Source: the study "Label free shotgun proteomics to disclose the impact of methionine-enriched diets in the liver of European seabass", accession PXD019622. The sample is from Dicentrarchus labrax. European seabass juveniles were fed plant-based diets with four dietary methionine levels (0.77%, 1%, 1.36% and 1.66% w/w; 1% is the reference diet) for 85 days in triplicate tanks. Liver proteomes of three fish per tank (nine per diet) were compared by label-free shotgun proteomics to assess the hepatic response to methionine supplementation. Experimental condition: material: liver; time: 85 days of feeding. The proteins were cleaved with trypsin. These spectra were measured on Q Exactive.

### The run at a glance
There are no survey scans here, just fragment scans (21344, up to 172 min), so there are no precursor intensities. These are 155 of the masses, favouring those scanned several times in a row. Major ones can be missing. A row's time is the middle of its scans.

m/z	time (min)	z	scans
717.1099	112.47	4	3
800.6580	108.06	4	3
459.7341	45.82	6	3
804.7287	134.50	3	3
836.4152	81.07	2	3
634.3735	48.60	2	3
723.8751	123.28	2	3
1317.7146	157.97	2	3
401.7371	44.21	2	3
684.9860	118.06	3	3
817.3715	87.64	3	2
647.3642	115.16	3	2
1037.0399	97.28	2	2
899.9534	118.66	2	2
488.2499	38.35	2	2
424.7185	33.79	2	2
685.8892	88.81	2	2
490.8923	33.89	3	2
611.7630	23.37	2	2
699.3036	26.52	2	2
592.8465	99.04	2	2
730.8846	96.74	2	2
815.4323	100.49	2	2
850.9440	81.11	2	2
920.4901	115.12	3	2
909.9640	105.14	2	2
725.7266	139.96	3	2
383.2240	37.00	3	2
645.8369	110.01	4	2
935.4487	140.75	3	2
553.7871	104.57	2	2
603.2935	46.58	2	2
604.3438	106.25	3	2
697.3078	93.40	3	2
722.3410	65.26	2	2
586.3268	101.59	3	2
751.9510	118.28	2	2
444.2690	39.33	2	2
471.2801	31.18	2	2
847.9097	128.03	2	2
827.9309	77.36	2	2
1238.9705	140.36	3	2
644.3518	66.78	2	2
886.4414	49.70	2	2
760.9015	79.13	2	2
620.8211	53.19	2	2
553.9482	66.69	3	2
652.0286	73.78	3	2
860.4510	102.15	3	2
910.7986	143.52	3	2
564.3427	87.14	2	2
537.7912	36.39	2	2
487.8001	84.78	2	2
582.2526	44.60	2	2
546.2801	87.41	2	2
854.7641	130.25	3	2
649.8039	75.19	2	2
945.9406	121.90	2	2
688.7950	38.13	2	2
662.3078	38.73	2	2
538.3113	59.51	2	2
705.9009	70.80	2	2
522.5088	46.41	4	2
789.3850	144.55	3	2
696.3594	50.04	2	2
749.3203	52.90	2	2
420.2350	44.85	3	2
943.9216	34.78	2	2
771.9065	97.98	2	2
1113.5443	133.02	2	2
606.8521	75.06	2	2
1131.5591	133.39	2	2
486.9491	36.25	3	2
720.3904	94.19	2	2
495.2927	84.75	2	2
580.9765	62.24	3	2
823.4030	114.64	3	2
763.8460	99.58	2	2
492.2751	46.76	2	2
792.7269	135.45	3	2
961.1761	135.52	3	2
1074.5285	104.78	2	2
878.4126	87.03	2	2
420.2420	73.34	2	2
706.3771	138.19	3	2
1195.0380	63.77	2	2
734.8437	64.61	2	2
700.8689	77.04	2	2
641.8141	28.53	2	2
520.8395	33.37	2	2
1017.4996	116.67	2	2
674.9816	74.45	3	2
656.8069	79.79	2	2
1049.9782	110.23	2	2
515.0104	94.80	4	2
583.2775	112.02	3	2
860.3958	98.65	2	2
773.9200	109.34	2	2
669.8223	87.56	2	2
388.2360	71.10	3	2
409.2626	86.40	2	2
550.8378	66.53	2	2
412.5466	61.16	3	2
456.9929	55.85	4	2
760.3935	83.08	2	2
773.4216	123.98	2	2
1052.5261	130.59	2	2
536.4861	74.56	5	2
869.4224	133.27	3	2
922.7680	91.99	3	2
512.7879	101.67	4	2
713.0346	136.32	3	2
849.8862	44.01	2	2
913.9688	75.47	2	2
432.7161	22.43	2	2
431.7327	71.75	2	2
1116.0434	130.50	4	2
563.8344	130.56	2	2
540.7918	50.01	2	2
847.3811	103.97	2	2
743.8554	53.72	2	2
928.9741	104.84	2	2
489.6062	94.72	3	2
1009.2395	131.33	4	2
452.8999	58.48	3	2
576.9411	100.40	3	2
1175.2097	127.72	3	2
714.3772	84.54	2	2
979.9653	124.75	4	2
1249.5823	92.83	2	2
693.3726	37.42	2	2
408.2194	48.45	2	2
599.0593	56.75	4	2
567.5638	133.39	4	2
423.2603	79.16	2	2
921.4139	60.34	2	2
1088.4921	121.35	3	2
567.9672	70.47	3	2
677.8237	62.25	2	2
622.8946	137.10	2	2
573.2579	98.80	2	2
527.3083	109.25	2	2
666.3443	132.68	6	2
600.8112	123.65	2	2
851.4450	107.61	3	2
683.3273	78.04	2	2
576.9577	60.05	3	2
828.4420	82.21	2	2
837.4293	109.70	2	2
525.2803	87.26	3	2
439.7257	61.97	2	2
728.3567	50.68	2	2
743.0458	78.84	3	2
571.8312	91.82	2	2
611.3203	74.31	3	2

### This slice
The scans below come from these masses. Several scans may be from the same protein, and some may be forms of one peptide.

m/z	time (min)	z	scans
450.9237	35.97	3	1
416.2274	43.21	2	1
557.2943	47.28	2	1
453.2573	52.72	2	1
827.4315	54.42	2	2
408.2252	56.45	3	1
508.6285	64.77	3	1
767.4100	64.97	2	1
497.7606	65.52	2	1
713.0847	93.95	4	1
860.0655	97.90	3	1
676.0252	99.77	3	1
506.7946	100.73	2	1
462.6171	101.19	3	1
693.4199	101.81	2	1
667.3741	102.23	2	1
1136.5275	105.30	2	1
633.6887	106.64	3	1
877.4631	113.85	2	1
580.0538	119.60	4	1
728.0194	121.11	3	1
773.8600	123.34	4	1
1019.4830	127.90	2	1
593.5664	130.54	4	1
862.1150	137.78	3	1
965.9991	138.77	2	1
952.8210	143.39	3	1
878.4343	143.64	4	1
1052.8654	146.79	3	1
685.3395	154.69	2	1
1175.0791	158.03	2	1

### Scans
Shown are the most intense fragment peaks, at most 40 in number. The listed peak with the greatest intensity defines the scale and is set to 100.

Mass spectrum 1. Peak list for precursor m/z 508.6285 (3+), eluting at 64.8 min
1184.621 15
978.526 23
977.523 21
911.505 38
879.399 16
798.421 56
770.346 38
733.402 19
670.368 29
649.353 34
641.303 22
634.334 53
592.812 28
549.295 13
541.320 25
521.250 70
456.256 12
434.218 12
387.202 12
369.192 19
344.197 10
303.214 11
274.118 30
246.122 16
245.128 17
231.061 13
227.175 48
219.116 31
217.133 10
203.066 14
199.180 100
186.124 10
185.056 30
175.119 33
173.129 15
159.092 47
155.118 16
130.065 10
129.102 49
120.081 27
What it could be:
- ILISWLQETHRK - very high
From: AB hydrolase-1 domain-containing protein (ephx2, A0A8C4DTQ7)
What each peak is: a2 = 199.180, y6 = 798.421, y1-H2O = 129.102, b2 = 227.175, imm W = 159.092, y7 = 911.505, y10 2+ = 649.353, int SW = 274.118, y5 = 670.368, y9 2+ = 592.812, y4 = 541.320, int ISW-H2O = 369.192, int SW-CO = 246.122, y9 = 1184.621, y8 2+ = 549.295, y7 2+ = 456.256, int ISW = 387.202, y2 = 303.214
Further peaks fit a co-eluting peptide: DDQGKPFVLSC[Carbamidomethyl]VR (3+, m/z 507.59): y1 = 175.119, b2 = 231.061, y3 = 434.218, y4 = 521.250, y5 = 634.334, y6 = 733.402, y8 = 977.523

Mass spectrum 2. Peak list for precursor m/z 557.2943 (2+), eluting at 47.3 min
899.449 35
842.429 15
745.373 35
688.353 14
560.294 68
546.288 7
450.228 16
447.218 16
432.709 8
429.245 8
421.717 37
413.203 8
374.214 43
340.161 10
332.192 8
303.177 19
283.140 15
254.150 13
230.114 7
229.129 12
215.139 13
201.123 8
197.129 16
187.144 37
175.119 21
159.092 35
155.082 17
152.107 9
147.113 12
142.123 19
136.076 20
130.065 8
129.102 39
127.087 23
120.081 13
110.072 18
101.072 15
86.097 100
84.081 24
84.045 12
What it could be:
- LTGPGQWAGAR - very high
From: Flavin-containing monooxygenase (LOC127350579, A0A8C4DPE2)
What each peak is: imm L/I = 86.097, y5 = 560.294, y4 = 374.214, y8 2+ = 421.717, a2 = 187.144, y9 = 899.449, y7 = 745.373, imm W = 159.092, int GP-CO = 127.087, y1 = 175.119, y3 = 303.177, int GP = 155.082, y9 2+ = 450.228, b2-H2O = 197.129, int PGQ = 283.140, y8 = 842.429, imm Q = 101.072, y6 = 688.353, b3-H2O = 254.150, b2 = 215.139, imm Q-NH3 = 84.045, y2-NH3 = 229.129, int GPGQ = 340.161, y8-NH3 2+ = 413.203

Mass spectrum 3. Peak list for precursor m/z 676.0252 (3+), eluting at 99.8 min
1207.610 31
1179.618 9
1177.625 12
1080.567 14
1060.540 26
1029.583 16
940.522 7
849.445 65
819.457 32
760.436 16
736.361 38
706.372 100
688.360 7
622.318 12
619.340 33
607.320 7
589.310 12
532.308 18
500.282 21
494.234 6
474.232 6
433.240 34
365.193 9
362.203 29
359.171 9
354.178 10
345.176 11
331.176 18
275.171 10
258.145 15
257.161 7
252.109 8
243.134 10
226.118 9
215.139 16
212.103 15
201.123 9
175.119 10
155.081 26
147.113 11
What it could be:
- LEELHNLPGGFLSSVASQK - very high
From: AB hydrolase-1 domain-containing protein (ephx2, A0A8C4DTQ7)
What each peak is: y7 = 706.372, b7 = 849.445, b6 = 736.361, y4 = 433.240, y6 = 619.340, y8 = 819.457, b11 = 1207.610, y3 = 362.203, int PG = 155.081, b10 = 1060.540, y5 = 532.308, a2 = 215.139, int PGG = 212.103, y2-NH3 = 258.145, y11 = 1080.567, b5 = 622.318, y12 2+ = 589.310, y12 = 1177.625, y1 = 147.113, y3-NH3 = 345.176, y2 = 275.171, b2 = 243.134, int PGGF = 359.171, int LHN = 365.193, a11 = 1179.618, int LS = 201.123, int HN = 252.109, y7-H2O = 688.360, y2-H2O = 257.161, int ELHN = 494.234

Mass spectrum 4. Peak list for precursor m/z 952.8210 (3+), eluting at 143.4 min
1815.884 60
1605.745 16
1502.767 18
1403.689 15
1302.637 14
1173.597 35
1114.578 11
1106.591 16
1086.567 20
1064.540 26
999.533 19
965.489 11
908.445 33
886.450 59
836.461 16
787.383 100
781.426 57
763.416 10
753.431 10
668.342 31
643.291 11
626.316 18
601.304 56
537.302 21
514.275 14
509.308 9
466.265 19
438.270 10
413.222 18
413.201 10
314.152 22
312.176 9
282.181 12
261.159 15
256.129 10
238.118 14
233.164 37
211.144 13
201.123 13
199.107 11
What it could be:
- FLPTGPIAMLPLSDTESSLVWSTTHR - very high
From: Ubiquinone biosynthesis monooxygenase COQ6, mitochondrial (COQ6, A0A8C4F4T4)
What each peak is: y6 = 787.383, y16 = 1815.884, y7 = 886.450, y5 = 601.304, a2 = 233.164, y10 = 1173.597, y16 2+ = 908.445, int PTGPIA = 537.302, y9 = 1086.567, y8 = 999.533, int PTGPI = 466.265, y3 = 413.222, y14 = 1605.745, y12 = 1403.689, b2 = 261.159, y11 = 1302.637, y4 = 514.275, int PTG-H2O = 238.118, int LS = 201.123, int LP = 211.144, int PIA = 282.181, int PLSDTE = 643.291, int PT = 199.107, int PLSD = 413.201, int PTG = 256.129, y2 = 312.176

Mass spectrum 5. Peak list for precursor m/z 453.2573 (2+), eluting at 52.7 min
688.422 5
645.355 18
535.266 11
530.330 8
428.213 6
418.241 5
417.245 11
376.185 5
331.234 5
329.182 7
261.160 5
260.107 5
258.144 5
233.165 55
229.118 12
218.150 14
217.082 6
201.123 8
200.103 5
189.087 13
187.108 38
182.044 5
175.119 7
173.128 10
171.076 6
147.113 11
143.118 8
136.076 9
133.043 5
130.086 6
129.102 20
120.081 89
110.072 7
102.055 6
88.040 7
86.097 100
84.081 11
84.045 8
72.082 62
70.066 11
What it could be:
- FIDIAQAK - very high
From: DnaJ homolog subfamily C member 3 (dnajc3a, A0A8P4KNF2)
What each peak is: imm L/I = 86.097, imm F = 120.081, a2 = 233.165, y1-H2O = 129.102, y6 = 645.355, y2 = 218.150, int ID = 229.118, y4 = 417.245, y1 = 147.113, imm K-NH3 = 84.081, imm Q-NH3 = 84.045, y2-NH3 = 201.123, y5 = 530.330, imm D = 88.040, y3-NH3 = 329.182, int DIAQ = 428.213, y1-NH3 = 130.086, int AQ = 200.103, b2 = 261.160, b3 = 376.185

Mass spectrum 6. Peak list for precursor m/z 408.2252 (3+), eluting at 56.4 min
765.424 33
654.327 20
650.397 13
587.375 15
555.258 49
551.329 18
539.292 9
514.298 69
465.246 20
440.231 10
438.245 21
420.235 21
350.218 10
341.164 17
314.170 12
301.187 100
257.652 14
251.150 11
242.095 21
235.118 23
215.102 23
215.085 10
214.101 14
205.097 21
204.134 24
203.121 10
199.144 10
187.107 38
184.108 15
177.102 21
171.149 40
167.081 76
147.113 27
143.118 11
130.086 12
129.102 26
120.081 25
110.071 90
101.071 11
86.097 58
What it could be:
- QMVVDVLHPGK - very high
From: 40S ribosomal protein S24 (rps24, A0A8P4FWW1)
What each peak is: y3 = 301.187, imm H = 110.071, imm L/I = 86.097, b5-H2O = 555.258, int VV-CO = 171.149, y2-NH3 = 187.107, y7 = 765.424, y1 = 147.113, y1-H2O = 129.102, y2 = 204.134, int VD = 215.102, int HP = 235.118, y4-H2O = 420.235, b2-H2O = 242.095, y4 = 438.245, int DVLH = 465.246, b6-H2O = 654.327, y5 = 551.329, b3-H2O = 341.164, y6 = 650.397, y1-NH3 = 130.086, int VVD = 314.170, int LH = 251.150, a1 = 101.071, b4-H2O = 440.231, int VV = 199.144, int VLH = 350.218, y10-NH3 2+ = 539.292

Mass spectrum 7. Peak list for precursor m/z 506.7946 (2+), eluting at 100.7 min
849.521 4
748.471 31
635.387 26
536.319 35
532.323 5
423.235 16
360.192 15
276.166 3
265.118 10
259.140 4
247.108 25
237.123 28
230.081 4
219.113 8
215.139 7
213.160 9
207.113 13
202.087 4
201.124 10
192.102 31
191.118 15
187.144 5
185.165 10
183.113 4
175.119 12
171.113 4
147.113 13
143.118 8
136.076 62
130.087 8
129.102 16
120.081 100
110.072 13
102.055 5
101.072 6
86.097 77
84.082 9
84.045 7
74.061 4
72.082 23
What it could be:
- YTLVLFTR - very high
From: Zgc:171452 (LOC127354406, A0A8P4KEL4)
What each peak is: imm F = 120.081, imm L/I = 86.097, imm Y = 136.076, y4 = 536.319, y6 = 748.471, a2 = 237.123, y5 = 635.387, b2-H2O = 247.108, imm V = 72.082, y3 = 423.235, b3-H2O = 360.192, y1 = 175.119, b2 = 265.118, int LV-CO = 185.165, int LV = 213.160, int TL = 215.139, int TL-CO = 187.144, y2-NH3 = 259.140, y7 = 849.521, imm T = 74.061, y2 = 276.166

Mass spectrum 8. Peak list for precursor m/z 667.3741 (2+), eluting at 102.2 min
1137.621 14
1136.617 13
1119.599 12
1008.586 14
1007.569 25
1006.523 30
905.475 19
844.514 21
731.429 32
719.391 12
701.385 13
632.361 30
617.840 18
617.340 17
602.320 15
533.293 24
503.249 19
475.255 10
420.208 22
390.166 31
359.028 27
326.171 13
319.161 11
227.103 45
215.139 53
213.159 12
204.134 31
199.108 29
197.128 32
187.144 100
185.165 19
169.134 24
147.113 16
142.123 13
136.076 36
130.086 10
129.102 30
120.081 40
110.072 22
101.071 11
What it could be:
- LTITSLQEMGLK - high
From: Filamin C, gamma b (actin binding protein 280) (LOC127374452, A0A8C4HEM5)
What each peak is: a2 = 187.144, b2 = 215.139, b2-H2O = 197.128, y1-H2O = 129.102, y9 = 1006.523, y8 = 905.475, y1 = 147.113, y11-NH3 2+ = 602.320, y10 = 1119.599, imm Q = 101.071, y1-NH3 = 130.086
Further peaks fit a co-eluting peptide: VPEYLVVITDGK (2+, m/z 666.87): y2 = 204.134, y3 = 319.161, b3 = 326.171, y4 = 420.208, y5 = 533.293, y6 = 632.361, b6 = 701.385, y7 = 731.429, y8 = 844.514, y10 = 1136.617

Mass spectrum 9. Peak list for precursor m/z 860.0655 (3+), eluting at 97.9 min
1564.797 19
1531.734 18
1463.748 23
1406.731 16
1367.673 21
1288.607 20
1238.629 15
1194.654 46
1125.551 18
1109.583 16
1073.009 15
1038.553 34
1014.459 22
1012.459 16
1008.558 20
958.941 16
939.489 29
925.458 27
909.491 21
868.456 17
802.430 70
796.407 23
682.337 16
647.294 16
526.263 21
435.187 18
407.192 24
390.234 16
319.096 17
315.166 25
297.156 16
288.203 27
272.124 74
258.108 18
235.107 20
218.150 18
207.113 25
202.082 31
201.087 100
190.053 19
What it could be:
- AEAYVQEEQYEEAIKDYETAAK - very high
From: DnaJ homolog subfamily C member 3 (dnajc3a, A0A8P4KNF2)
What each peak is: b2 = 201.087, b3 = 272.124, y9 = 1038.553, y8 = 925.458, a4 = 407.192, y17-NH3 2+ = 1014.459, y12 = 1367.673, y2 = 218.150, b4 = 435.187, y16 2+ = 958.941, y10 = 1109.583, y4 = 390.234, y6 = 682.337, y11 = 1238.629
Further peaks fit a co-eluting peptide: NSLGGSVDLGLTGPDGVVHPSLAESAK (3+, m/z 859.78): b2 = 202.082, b3 = 315.166, y8 = 802.430, y9 = 939.489, y12 = 1194.654, y14 = 1406.731, y15 = 1463.748, y16 = 1564.797

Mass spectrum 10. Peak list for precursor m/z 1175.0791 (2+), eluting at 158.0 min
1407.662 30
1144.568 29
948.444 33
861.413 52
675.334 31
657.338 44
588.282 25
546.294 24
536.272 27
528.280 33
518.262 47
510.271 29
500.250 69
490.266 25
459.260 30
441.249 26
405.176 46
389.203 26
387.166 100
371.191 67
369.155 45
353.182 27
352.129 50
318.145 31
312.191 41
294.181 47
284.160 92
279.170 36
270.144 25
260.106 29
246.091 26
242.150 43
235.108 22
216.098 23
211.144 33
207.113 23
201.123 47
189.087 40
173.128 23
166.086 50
What it could be:
- TSISFPLTFSEWSLTNMAGLF - high
From: Flavin-containing monooxygenase (LOC127350579, A0A8C4DPE2)
What each peak is: b3-H2O = 284.160, b4-H2O = 371.191, y1 = 166.086, int PLT-H2O = 294.181, b5-H2O = 518.262, int AGL = 242.150, int PLT = 312.191, b2 = 189.087, y2 = 279.170, int PLTFSE = 675.334, int FPLT = 459.260, int MAG = 260.106, b5 = 536.272, b4 = 389.203, int PLTFS = 546.294

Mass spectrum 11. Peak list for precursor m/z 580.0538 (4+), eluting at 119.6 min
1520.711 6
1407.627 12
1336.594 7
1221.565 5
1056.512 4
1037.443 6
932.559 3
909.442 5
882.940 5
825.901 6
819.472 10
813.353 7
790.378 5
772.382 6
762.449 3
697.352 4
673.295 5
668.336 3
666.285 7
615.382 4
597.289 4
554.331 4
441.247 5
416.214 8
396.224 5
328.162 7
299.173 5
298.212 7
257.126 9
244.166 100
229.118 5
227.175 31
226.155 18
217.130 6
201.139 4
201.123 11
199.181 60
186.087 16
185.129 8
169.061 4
What it could be:
- LLAAGQLADALSHFHAAVDGDPK - very high
From: DnaJ homolog subfamily C member 3 (dnajc3a, A0A8P4KNF2)
What each peak is: y2 = 244.166, a2 = 199.181, b2 = 227.175, y2-H2O = 226.155, int GQ = 186.087, int LS = 201.123, int AGQ = 257.126, y4 = 416.214, int LA = 185.129, int AAGQ = 328.162, b3 = 298.212, y8 = 772.382, y16 2+ = 825.901, y9 = 909.442, int GQL = 299.173, y15 2+ = 790.378, y10 = 1056.512, b6 = 554.331, y11 2+ = 597.289, y13 2+ = 697.352

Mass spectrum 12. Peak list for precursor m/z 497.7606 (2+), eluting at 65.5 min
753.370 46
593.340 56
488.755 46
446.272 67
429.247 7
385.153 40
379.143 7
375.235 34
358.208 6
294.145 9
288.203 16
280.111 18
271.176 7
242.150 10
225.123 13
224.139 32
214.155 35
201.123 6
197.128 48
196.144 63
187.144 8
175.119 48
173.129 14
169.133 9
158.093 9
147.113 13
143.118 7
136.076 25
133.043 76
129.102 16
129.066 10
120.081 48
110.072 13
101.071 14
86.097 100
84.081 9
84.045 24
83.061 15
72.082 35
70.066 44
What it could be:
- QLC[Carbamidomethyl]FASIR - very high
From: Dicarboxylate carrier UCP2 (ucp1, A0A8C4F8S6)
What each peak is: imm L/I = 86.097, imm C(cam) = 133.043, y4 = 446.272, y5 = 593.340, imm F = 120.081, y1 = 175.119, y6 = 753.370, prec-H2O 2+ = 488.755, b3-NH3 = 385.153, a2 = 214.155, y3 = 375.235, b2-H2O = 224.139, imm Q-NH3 = 84.045, y2 = 288.203, int SI-CO = 173.129, a1 = 101.071, b2-NH3 = 225.123, b2 = 242.150, y1-NH3 = 158.093, int C[Carbamidomethyl]FA = 379.143, y2-NH3 = 271.176, y4-NH3 = 429.247, int SI = 201.123, y3-NH3 = 358.208

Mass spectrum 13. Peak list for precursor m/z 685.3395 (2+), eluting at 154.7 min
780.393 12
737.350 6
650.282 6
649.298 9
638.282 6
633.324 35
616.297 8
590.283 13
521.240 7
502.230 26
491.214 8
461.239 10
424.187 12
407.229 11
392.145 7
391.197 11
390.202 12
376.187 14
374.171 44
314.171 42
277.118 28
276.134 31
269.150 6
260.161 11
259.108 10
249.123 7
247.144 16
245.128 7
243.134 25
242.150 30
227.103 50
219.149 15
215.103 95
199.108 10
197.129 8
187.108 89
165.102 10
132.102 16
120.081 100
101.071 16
What it could be:
- DVVFEFPEFQL - very high
From: 40S ribosomal protein S7 (rps7, A0A8P4GIZ6)
What each peak is: imm F = 120.081, b2 = 215.103, a2 = 187.108, int PE = 227.103, int EFP = 374.171, b3 = 314.171, y5 = 633.324, int FQ = 276.134, y2-H2O = 242.150, int FE = 277.118, int PEFQ = 502.230, y2-NH3 = 243.134, y1 = 132.102, int VF = 247.144, imm Q = 101.071, int VF-CO = 219.149, int VFE = 376.187, b5 = 590.283, y3-NH3 = 390.202, y6 = 780.393, int FEF = 424.187, y3 = 407.229, y2 = 260.161, int FE-H2O = 259.108, b4 = 461.239, int PE-CO = 199.108, y5-NH3 = 616.297, int FEFP = 521.240, int FP = 245.128, int FE-CO = 249.123, b6 = 737.350

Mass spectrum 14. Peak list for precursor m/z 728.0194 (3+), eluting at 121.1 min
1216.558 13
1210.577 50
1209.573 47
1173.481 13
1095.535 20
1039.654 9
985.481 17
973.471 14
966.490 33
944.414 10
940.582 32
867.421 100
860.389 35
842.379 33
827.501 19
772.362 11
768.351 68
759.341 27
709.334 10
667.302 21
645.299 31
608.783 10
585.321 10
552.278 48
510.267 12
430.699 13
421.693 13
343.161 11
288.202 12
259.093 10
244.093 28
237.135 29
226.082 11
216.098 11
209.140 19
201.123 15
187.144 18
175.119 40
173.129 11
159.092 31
What it could be:
- HVSSYANTINEVVTDFTER - very high
From: Cytochrome P450 family 27 subfamily A member 3 (A0A8C4FEL1)
What each peak is: y7 = 867.421, y6 = 768.351, y10 iso1 = 1210.577, y4 = 552.278, y10 = 1209.573, y1 = 175.119, b8 = 860.389, y8 = 966.490, b8-H2O = 842.379, b6 = 645.299, b2 = 237.135, int NE = 244.093, b7 = 759.341, y5 = 667.302, y9 = 1095.535, a2 = 209.140, int VT = 201.123, b9 = 973.471, b11 = 1216.558, b8-H2O 2+ = 421.693, b8 2+ = 430.699, int VT-CO = 173.129, int NT = 216.098, int NE-H2O = 226.082, int NEV = 343.161, b11 2+ = 608.783

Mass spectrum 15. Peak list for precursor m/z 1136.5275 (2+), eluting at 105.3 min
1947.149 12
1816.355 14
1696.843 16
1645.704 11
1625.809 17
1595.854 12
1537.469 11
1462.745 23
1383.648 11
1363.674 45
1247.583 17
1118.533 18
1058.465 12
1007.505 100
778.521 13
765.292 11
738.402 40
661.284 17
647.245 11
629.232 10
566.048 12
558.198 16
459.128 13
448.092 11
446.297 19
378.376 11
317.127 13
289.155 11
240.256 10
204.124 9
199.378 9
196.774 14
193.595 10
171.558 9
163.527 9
What it could be:
- DGSC[Carbamidomethyl]GVAYVVQEPGDYEVSIK - high
From: Filamin C, gamma b (actin binding protein 280) (LOC127374452, A0A8C4HEM5)
What each peak is: y9 = 1007.505, y12 = 1363.674, y6 = 738.402, y13 = 1462.745, y4 = 446.297, y10-H2O = 1118.533, y11-NH3 = 1247.583, int PGDYEV = 661.284, y14 = 1625.809, y15 = 1696.843, b6-H2O = 558.198, int C[Carbamidomethyl]GV = 317.127, b5-H2O = 459.128, b7 = 647.245, b7-H2O = 629.232

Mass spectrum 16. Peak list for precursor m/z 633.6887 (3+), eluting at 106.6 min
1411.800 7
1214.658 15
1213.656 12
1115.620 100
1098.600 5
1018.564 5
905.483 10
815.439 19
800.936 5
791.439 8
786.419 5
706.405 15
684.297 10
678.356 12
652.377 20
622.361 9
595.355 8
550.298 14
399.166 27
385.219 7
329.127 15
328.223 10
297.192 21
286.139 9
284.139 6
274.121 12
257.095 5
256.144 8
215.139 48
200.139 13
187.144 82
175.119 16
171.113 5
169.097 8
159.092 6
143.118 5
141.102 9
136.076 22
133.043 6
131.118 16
What it could be:
- TLLC[Carbamidomethyl]PAKPINLQFLDR - very high
From: Cytochrome P450 family 27 subfamily A member 3 (A0A8C4FEL1)
What each peak is: y9 = 1115.620, a2 = 187.144, b2 = 215.139, int PAK = 297.192, y1 = 175.119, int C[Carbamidomethyl]PA = 329.127, y12 2+ = 706.405, y4 = 550.298, int AK = 200.139, int LC[Carbamidomethyl] = 274.121, y5 = 678.356, b3 = 328.223, y7 = 905.483, y10 2+ = 622.361, int PA-CO = 141.102, int PA = 169.097, y6 = 791.439, y12 = 1411.800, y3-H2O = 385.219, imm C(cam) = 133.043, y13 2+ = 786.419, y9-NH3 = 1098.600, y8 = 1018.564

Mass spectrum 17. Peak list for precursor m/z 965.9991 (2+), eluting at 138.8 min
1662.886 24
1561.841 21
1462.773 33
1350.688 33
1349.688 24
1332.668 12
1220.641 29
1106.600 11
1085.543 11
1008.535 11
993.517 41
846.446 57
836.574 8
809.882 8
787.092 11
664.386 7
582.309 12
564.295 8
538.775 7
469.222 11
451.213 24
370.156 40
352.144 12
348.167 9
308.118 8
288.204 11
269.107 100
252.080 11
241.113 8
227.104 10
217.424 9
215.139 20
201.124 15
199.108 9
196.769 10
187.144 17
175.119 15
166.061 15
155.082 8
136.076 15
What it could be:
- MHTVLENLFPSWISTR - very high
From: Flavin-containing monooxygenase (LOC127350579, A0A8C4DPE2)
What each peak is: b2 = 269.107, y7 = 846.446, y8 = 993.517, b3 = 370.156, y12 = 1462.773, y11 iso1 = 1350.688, y10 = 1220.641, y14 = 1662.886, y11 = 1349.688, b4-H2O = 451.213, y13 = 1561.841, int TV = 201.124, y1 = 175.119, b5 = 582.309, b3-H2O = 352.144, y11-NH3 = 1332.668, b4 = 469.222, b9 = 1085.543, y9 = 1106.600, a2 = 241.113, b5-H2O = 564.295

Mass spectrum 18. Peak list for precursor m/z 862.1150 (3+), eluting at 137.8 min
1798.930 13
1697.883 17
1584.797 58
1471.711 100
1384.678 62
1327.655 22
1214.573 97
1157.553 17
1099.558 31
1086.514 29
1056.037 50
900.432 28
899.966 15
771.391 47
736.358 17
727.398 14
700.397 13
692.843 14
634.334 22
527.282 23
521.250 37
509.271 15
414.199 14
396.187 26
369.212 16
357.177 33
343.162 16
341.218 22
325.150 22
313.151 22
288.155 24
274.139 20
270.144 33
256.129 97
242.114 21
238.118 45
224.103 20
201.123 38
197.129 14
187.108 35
What it could be:
- VSSISPGSATLLSGIGAWEHITNMR - very high
From: Ubiquinone biosynthesis monooxygenase COQ6, mitochondrial (COQ6, A0A8C4F4T4)
What each peak is: y13 = 1471.711, b3-H2O = 256.129, y10 = 1214.573, y12 = 1384.678, y14 = 1584.797, y20 2+ = 1056.037, y6 = 771.391, int SI = 201.123, y4 = 521.250, b2 = 187.108, int SSI-H2O = 270.144, y21 2+ = 1099.558, y8 = 1086.514, y7 = 900.432, int SSI = 288.155, int PGSATL = 527.282, y5 = 634.334, int PGSA = 313.151, y11 = 1327.655, int SPG = 242.114, b3 = 274.139, int SPG-H2O = 224.103, y9 = 1157.553, y15 = 1697.883, y13 2+ = 736.358, b4-H2O = 369.212, y16 2+ = 899.966, y12 2+ = 692.843, int PGSAT = 414.199, y16 = 1798.930

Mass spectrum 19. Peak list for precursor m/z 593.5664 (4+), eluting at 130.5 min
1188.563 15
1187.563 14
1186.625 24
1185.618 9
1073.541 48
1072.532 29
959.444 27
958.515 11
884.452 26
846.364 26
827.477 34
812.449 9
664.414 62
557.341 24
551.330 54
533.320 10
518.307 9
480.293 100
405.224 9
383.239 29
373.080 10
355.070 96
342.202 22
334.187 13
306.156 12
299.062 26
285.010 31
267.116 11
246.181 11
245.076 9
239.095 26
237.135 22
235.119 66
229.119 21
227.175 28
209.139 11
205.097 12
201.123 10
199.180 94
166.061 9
What it could be:
- LLDEMKDNLLLDMYLAPHVK - very high
From: COP9 signalosome complex subunit 1 (gps1, A0A8C4EWA7)
What each peak is: y4 = 480.293, a2 = 199.180, int PH = 235.119, y6 = 664.414, y5 = 551.330, y9 = 1073.541, y7 = 827.477, y3 = 383.239, b9 = 1072.532, b2 = 227.175, b8 = 959.444, y10 = 1186.625, b3 = 342.202, int HV = 237.135, int LD = 229.119, int PHV = 334.187, int APH = 306.156, int HV-CO = 209.139, y8 = 958.515, y2 = 246.181, int LD-CO = 201.123, int APHV = 405.224, b10 = 1185.618, int DE = 245.076

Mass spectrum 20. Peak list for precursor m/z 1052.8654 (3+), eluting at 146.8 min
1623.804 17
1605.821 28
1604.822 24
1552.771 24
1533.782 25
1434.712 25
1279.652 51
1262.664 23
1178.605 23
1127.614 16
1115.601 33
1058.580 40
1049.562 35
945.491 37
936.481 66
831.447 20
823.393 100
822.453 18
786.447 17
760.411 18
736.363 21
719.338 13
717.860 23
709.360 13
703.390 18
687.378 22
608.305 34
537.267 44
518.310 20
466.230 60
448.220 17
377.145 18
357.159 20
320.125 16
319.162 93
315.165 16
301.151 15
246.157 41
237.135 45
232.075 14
What it could be:
- VHPLAGQGANLGFGDVAC[Carbamidomethyl]LTELLSQAAFN[Deamidated]GK - high
From: Ubiquinone biosynthesis monooxygenase COQ6, mitochondrial (COQ6, A0A8C4F4T4)
What each peak is: y8 = 823.393, y3 = 319.162, y9 = 936.481, y4 = 466.230, y12 = 1279.652, b2 = 237.135, y5 = 537.267, b11 = 1058.580, b10 = 945.491, y10 = 1049.562, y6 = 608.305, b12 = 1115.601, b17 iso1 = 1605.821, b15 = 1434.712, b16 = 1533.782, y14 = 1552.771, b17 = 1604.822, b13 = 1262.664, b15 2+ = 717.860, y11 = 1178.605, y7 = 736.363, b9 = 831.447, b5 = 518.310, b8 = 760.411, b7 = 703.390, int GFGD = 377.145, y15 = 1623.804, y4-H2O = 448.220, int FGD = 320.125, y3-H2O = 301.151, int AC[Carbamidomethyl] = 232.075, y7-NH3 = 719.338

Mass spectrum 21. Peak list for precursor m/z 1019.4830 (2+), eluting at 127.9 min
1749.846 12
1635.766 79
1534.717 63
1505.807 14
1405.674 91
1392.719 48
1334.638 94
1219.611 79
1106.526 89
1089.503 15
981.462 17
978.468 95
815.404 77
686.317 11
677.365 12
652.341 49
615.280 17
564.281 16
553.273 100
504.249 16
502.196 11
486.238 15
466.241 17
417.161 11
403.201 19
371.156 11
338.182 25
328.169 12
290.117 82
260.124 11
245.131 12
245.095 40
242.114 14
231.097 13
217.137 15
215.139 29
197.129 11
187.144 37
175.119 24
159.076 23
What it could be:
- SAMLTEADLQYYVSQYR - very high
From: AB hydrolase-1 domain-containing protein (ephx2, A0A8C4DTQ7)
What each peak is: y4 = 553.273, y7 = 978.468, y10 = 1334.638, y11 = 1405.674, y8 = 1106.526, b3 = 290.117, y9 = 1219.611, y13 = 1635.766, y6 = 815.404, y12 = 1534.717, y5 = 652.341, y2 = 338.182, y1 = 175.119, b2 = 159.076, b4 = 403.201, y3 = 466.241, b6-H2O = 615.280, b5 = 504.249, int ML-CO = 217.137, y8-NH3 = 1089.503, b5-H2O = 486.238, int TE = 231.097, int ML = 245.131, b7-H2O = 686.317, int TEAD = 417.161
Further peaks fit a co-eluting peptide: TLTGTVIDSGDGVTHVIPVAEGYVIGSC[Carbamidomethyl]IK (3+, m/z 1020.20): b2 = 215.139, y5 = 564.281, y6 = 677.365, y13 = 1392.719, y14 = 1505.807

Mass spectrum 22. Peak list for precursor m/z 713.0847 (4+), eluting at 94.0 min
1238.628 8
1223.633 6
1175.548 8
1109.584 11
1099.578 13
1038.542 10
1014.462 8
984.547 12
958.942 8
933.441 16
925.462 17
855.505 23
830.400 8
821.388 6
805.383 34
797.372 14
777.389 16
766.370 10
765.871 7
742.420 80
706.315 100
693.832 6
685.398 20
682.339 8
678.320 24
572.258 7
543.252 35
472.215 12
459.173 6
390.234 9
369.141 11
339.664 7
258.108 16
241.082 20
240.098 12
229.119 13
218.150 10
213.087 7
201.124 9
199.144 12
Against scan 9, the neutral mass is about 271.14 Da heavier. Shared peaks include scan 9's y2, y4, y6, y8, y9, y10, y11 and y16 2+. Shifted by that mass: scan 9's b2 to 472.215 (b4 here), b3 to 543.252 (b5 here), b4 to 706.315 (b6 here).
What it could be:
- DRAEAYVQEEQYEEAIKDYETAAK - very high
From: DnaJ homolog subfamily C member 3 (dnajc3a, A0A8P4KNF2)
What each peak is: b6 = 706.315, b5 = 543.252, b7 = 805.383, a6 = 678.320, y8 = 925.462, b8 = 933.441, a7 = 777.389, int QE = 258.108, y7 = 797.372, b4 = 472.215, int QE-H2O = 240.098, y10 = 1109.584, y2 = 218.150, y13 2+ iso1 = 766.370, y9 = 1038.542, y4 = 390.234, y2-NH3 = 201.124, y11 = 1238.628, y17-NH3 2+ = 1014.462, y16 2+ = 958.942, y6 = 682.339, y13 2+ = 765.871, y14-NH3 2+ = 821.388

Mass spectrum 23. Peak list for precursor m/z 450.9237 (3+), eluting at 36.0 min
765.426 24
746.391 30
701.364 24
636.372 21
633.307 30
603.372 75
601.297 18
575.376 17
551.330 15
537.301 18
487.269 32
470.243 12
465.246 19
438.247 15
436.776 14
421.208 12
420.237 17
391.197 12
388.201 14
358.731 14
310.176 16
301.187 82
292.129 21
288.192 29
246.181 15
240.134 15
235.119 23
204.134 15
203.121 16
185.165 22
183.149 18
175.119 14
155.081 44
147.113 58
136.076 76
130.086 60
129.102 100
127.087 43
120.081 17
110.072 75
Against scan 6, the neutral mass is about 128.10 Da heavier. Shared peaks include scan 6's y1, y2, y3, y4, y5 and y7.
What it could be:
- KQMVVDVLHPGK - very high
From: 40S ribosomal protein S24 (rps24, A0A8P4FWW1)
What each peak is: y1-H2O = 129.102, y3 = 301.187, imm H = 110.072, y1-NH3 = 130.086, y1 = 147.113, b4 = 487.269, y7 = 765.426, b6 = 701.364, int DVLH = 465.246, b2-H2O 2+ = 120.081, y4-H2O = 420.237, y4 = 438.247, y2 = 204.134, y5 = 551.330, b2-NH3 = 240.134, b3 = 388.201, b4-NH3 = 470.243

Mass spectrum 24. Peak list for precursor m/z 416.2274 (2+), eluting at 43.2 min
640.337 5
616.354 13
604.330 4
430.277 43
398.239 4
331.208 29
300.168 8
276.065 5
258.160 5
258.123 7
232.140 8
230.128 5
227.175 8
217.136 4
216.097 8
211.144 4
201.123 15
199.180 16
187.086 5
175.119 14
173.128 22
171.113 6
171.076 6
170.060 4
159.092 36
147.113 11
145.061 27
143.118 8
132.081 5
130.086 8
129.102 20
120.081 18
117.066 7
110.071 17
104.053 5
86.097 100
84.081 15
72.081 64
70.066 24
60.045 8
What it could be:
- SGAWVVGR - very high
From: Flavin-containing monooxygenase (LOC127350579, A0A8C4DPE2)
What each peak is: imm V = 72.081, y4 = 430.277, imm W = 159.092, y3 = 331.208, b2 = 145.061, y1 = 175.119, y5 = 616.354, y2 = 232.140, a1 = 60.045, b3 = 216.097, y5-NH3 2+ = 300.168, int AW = 258.123, a2 = 117.066, int AW-CO = 230.128

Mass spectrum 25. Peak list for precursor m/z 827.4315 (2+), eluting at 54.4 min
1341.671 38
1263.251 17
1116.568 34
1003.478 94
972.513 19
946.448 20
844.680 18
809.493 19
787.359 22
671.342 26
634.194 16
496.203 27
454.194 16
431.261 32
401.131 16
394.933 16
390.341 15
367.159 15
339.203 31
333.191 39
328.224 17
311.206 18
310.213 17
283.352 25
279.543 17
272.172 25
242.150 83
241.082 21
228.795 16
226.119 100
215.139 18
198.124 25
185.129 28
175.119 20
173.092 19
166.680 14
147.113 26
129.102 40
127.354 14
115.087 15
What it could be:
- ALGAPQIGGGASQDGGGIK - high
From: RNA helicase (A0A8C4E7A0)
What each peak is: int GAP = 226.119, y12 = 1003.478, b3 = 242.150, y1-H2O = 129.102, y15 = 1341.671, y13 = 1116.568, y5 = 431.261, int PQI = 339.203, b2 = 185.129, y15 2+ = 671.342, y1 = 147.113, y11 = 946.448

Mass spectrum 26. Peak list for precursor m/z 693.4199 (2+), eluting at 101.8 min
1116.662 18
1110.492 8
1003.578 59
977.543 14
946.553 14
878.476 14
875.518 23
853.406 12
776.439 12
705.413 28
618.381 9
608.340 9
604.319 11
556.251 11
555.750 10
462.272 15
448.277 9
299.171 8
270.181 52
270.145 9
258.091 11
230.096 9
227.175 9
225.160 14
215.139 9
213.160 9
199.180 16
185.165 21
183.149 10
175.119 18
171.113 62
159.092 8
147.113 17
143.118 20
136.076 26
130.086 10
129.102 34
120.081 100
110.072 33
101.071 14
What it could be:
- VAVIGAGISGLTSIK - very high
From: Flavin-containing monooxygenase (LOC127350579, A0A8C4DPE2)
What each peak is: b2 = 171.113, y11 = 1003.578, b3 = 270.181, y1-H2O = 129.102, y7 = 705.413, y9 = 875.518, int VI-CO = 185.165, a2 = 143.118, y12 = 1116.662, y1 = 147.113, y10 = 946.553, y1-NH3 = 130.086, int VI = 213.160, y6 = 618.381, y4 = 448.277, int LT = 215.139, int IGAG = 299.171

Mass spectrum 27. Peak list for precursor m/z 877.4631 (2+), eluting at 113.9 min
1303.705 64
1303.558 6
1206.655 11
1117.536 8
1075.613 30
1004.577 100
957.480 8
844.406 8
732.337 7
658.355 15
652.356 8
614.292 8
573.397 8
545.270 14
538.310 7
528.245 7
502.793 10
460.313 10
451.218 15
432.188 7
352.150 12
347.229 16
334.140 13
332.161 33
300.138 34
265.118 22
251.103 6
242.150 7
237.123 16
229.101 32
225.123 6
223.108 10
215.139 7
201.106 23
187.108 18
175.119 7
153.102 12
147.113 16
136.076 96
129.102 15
What it could be:
- VSYTPMAPGNYLISIK - very high
From: Filamin C, gamma b (actin binding protein 280) (LOC127374452, A0A8C4HEM5)
What each peak is: y9 = 1004.577, imm Y = 136.076, y12 = 1303.705, int PMA = 300.138, b3-H2O = 332.161, int PM = 229.101, y10 = 1075.613, int PM-CO = 201.106, int YT = 265.118, b2 = 187.108, y1 = 147.113, y3 = 347.229, int YT-CO = 237.123, y1-H2O = 129.102, int PGNYLI = 658.355, b4 = 451.218, int PGNYL = 545.270, int SYT-H2O = 334.140, int SYT = 352.150, y11 = 1206.655, int SY-CO = 223.108, y9 2+ = 502.793, y4 = 460.313, y12 2+ = 652.356, y5 = 573.397, y10 2+ = 538.310, b7-H2O = 732.337, int PGNY = 432.188, int SY = 251.103

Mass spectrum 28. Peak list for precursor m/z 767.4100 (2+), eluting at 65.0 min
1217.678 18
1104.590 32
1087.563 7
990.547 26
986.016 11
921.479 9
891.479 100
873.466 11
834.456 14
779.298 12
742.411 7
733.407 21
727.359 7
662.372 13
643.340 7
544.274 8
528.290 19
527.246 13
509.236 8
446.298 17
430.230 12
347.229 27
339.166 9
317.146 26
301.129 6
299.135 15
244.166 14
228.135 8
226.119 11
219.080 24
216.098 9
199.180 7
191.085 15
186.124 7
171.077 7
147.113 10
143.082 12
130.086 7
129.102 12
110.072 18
What it could be:
- TSQLNVGTATDVSLK - very high
From: Filamin C, gamma b (actin binding protein 280) (LOC127374452, A0A8C4HEM5)
What each peak is: y9 = 891.479, y11 = 1104.590, y3 = 347.229, y10 = 990.547, b3 = 317.146, y7 = 733.407, y12 = 1217.678, y4 = 446.298, b3-H2O = 299.135, y8 = 834.456, y6 = 662.372, b5-NH3 = 527.246, y1-H2O = 129.102, b4 = 430.230, y9-H2O = 873.466, y1 = 147.113, int SQ = 216.098, int LN = 228.135, b5 = 544.274, b2-H2O = 171.077, y11-NH3 = 1087.563, b6 = 643.340, y1-NH3 = 130.086

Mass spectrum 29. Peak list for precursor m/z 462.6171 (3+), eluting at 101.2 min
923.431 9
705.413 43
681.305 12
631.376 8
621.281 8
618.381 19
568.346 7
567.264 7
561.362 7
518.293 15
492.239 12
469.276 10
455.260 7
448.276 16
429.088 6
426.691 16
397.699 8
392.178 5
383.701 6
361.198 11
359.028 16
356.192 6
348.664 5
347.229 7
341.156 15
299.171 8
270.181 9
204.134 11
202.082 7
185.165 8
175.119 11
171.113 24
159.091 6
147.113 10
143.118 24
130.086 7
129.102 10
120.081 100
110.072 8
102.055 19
Same neutral mass as scan 26, at another charge. Recurring here: that scan's b2, b3, y1, y4, y6 and y7.
What it could be:
- VAVIGAGISGLTSIK - very high
From: Flavin-containing monooxygenase (LOC127350579, A0A8C4DPE2)
What each peak is: y7 = 705.413, b2 = 171.113, a2 = 143.118, y6 = 618.381, y4 = 448.276, y1 = 147.113, y1-H2O = 129.102, b3 = 270.181, int IGAG = 299.171, y5 = 561.362, b7 = 568.346, y1-NH3 = 130.086, y3 = 347.229

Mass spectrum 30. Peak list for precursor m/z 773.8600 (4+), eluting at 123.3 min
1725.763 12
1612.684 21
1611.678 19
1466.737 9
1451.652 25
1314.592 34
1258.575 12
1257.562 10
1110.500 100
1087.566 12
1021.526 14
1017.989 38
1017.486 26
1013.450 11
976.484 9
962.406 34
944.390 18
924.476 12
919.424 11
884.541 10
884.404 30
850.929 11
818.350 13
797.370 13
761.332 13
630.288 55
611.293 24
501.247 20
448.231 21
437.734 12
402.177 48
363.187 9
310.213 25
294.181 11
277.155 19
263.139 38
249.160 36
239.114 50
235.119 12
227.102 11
What it could be:
- THYVEMGSGPPVLLC[Carbamidomethyl]HGFPESWYSWR - very high
From: AB hydrolase-1 domain-containing protein (ephx2, A0A8C4DTQ7)
What each peak is: y8 = 1110.500, b5 = 630.288, b2 = 239.114, b3 = 402.177, y16 2+ iso1 = 1017.989, int YV = 263.139, y10 = 1314.592, b9 = 962.406, y6 = 884.404, y16 2+ = 1017.486, int PVL = 310.213, y11 = 1451.652, y4 = 611.293, y3 = 448.231, y12 iso1 = 1612.684, b4 = 501.247, y12 = 1611.678, b9-H2O = 944.390, y5 = 797.370, b6 = 761.332, b7 = 818.350, y9 iso1 = 1258.575, int PE = 227.102, y14 2+ = 919.424, int PPV = 294.181, y7 = 1013.450, y9 = 1257.562

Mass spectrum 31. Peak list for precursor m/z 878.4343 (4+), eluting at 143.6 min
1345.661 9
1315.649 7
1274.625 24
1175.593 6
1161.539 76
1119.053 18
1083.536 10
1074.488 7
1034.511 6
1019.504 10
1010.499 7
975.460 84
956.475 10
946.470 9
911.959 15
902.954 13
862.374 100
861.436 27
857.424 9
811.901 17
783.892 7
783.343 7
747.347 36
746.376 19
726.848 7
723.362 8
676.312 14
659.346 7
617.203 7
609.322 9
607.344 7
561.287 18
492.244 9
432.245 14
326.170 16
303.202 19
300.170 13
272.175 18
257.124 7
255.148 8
What it could be:
- VPEPSVFSC[Carbamidomethyl]ALQHLGVTSQQALWLDADEEGVK - very high
From: AB hydrolase-1 domain-containing protein (ephx2, A0A8C4DTQ7)
What each peak is: y8 = 862.374, y9 = 975.460, y10 = 1161.539, y7 = 747.347, b16 2+ = 861.436, y11 = 1274.625, y3 = 303.202, b21 2+ = 1119.053, y5 = 561.287, int LW-CO = 272.175, b15 2+ = 811.901, b3 = 326.170, b17 2+ = 911.959, y6 = 676.312, y4 = 432.245, b17-H2O 2+ = 902.954, int LW = 300.170, b19 2+ = 1019.504, b20 2+ = 1083.536, y12 = 1345.661, b5-H2O = 492.244, b18-H2O 2+ = 946.470, b6 = 609.322, int QQ = 257.124, b10 = 1074.488, b13 2+ = 726.848, b19-H2O 2+ = 1010.499, b22 2+ = 1175.593

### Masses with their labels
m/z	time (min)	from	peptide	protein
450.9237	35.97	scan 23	KQMVVDVLHPGK	rps24
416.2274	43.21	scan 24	SGAWVVGR	Flavin-containing monooxygenase (A0A8C4DPE2)
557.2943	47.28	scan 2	LTGPGQWAGAR	Flavin-containing monooxygenase (A0A8C4DPE2)
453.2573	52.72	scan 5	FIDIAQAK	dnajc3a
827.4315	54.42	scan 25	ALGAPQIGGGASQDGGGIK	RNA helicase (A0A8C4E7A0)
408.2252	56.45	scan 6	QMVVDVLHPGK	rps24
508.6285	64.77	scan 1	ILISWLQETHRK	ephx2
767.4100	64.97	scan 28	TSQLNVGTATDVSLK	Filamin C, gamma b (actin binding protein 280) (A0A8C4HEM5)
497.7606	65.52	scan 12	QLC[Carbamidomethyl]FASIR	ucp1
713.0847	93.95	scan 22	DRAEAYVQEEQYEEAIKDYETAAK	dnajc3a
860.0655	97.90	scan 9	AEAYVQEEQYEEAIKDYETAAK	dnajc3a
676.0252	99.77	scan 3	LEELHNLPGGFLSSVASQK	ephx2
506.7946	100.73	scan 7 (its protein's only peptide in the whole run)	YTLVLFTR	Zgc:171452 (A0A8P4KEL4) (rests on one peptide)
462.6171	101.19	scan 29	VAVIGAGISGLTSIK	Flavin-containing monooxygenase (A0A8C4DPE2)
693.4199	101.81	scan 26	VAVIGAGISGLTSIK	Flavin-containing monooxygenase (A0A8C4DPE2)
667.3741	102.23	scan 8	LTITSLQEMGLK	Filamin C, gamma b (actin binding protein 280) (A0A8C4HEM5)
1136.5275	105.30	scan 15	DGSC[Carbamidomethyl]GVAYVVQEPGDYEVSIK	Filamin C, gamma b (actin binding protein 280) (A0A8C4HEM5)
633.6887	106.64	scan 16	TLLC[Carbamidomethyl]PAKPINLQFLDR	Cytochrome P450 family 27 subfamily A member 3 (A0A8C4FEL1)
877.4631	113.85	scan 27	VSYTPMAPGNYLISIK	Filamin C, gamma b (actin binding protein 280) (A0A8C4HEM5)
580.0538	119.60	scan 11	LLAAGQLADALSHFHAAVDGDPK	dnajc3a
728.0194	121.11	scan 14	HVSSYANTINEVVTDFTER	Cytochrome P450 family 27 subfamily A member 3 (A0A8C4FEL1)
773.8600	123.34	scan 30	THYVEMGSGPPVLLC[Carbamidomethyl]HGFPESWYSWR	ephx2
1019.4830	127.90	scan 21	SAMLTEADLQYYVSQYR	ephx2
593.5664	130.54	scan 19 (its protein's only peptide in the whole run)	LLDEMKDNLLLDMYLAPHVK	gps1 (rests on one peptide)
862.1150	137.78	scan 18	VSSISPGSATLLSGIGAWEHITNMR	COQ6
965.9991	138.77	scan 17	MHTVLENLFPSWISTR	Flavin-containing monooxygenase (A0A8C4DPE2)
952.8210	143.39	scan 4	FLPTGPIAMLPLSDTESSLVWSTTHR	COQ6
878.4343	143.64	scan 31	VPEPSVFSC[Carbamidomethyl]ALQHLGVTSQQALWLDADEEGVK	ephx2
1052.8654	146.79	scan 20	VHPLAGQGANLGFGDVAC[Carbamidomethyl]LTELLSQAAFN[Deamidated]GK	COQ6
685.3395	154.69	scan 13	DVVFEFPEFQL	rps7
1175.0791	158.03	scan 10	TSISFPLTFSEWSLTNMAGLF	Flavin-containing monooxygenase (A0A8C4DPE2)

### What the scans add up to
- Scans 1, 3, 21, 30 and 31: 5 peptides of AB hydrolase-1 domain-containing protein (ephx2, A0A8C4DTQ7). These scans cover residues 27-45, 160-191, 249-274, 442-458 and 540-551 of its 561 residues.
- Scans 2, 10, 17, 24, 26 and 29: 5 peptides of Flavin-containing monooxygenase (LOC127350579, A0A8C4DPE2). These scans cover residues 5-19, 217-224, 240-255, 475-485 and 537-557 of its 557 residues.
- Scans 4, 18 and 20: 3 peptides of Ubiquinone biosynthesis monooxygenase COQ6, mitochondrial (COQ6, A0A8C4F4T4). These scans cover residues 100-124, 265-290 and 385-415 of its 482 residues.
- Scans 5, 9, 11 and 22: 4 peptides of DnaJ homolog subfamily C member 3 (dnajc3a, A0A8P4KNF2). These scans cover residues 52-74, 350-373 and 444-451 of its 505 residues.
- Scans 6 and 23: 2 peptides of 40S ribosomal protein S24 (rps24, A0A8P4FWW1). These scans cover residues 21-32 of its 131 residues.
- Scans 8, 15, 27 and 28: 4 peptides of Filamin C, gamma b (actin binding protein 280) (LOC127374452, A0A8C4HEM5). These scans cover residues 2037-2051, 2454-2474, 2499-2510 and 2649-2664 of its 2812 residues.
- Scans 14 and 16: 2 peptides of Cytochrome P450 family 27 subfamily A member 3 (A0A8C4FEL1). These scans cover residues 211-229 and 550-565 of its 580 residues.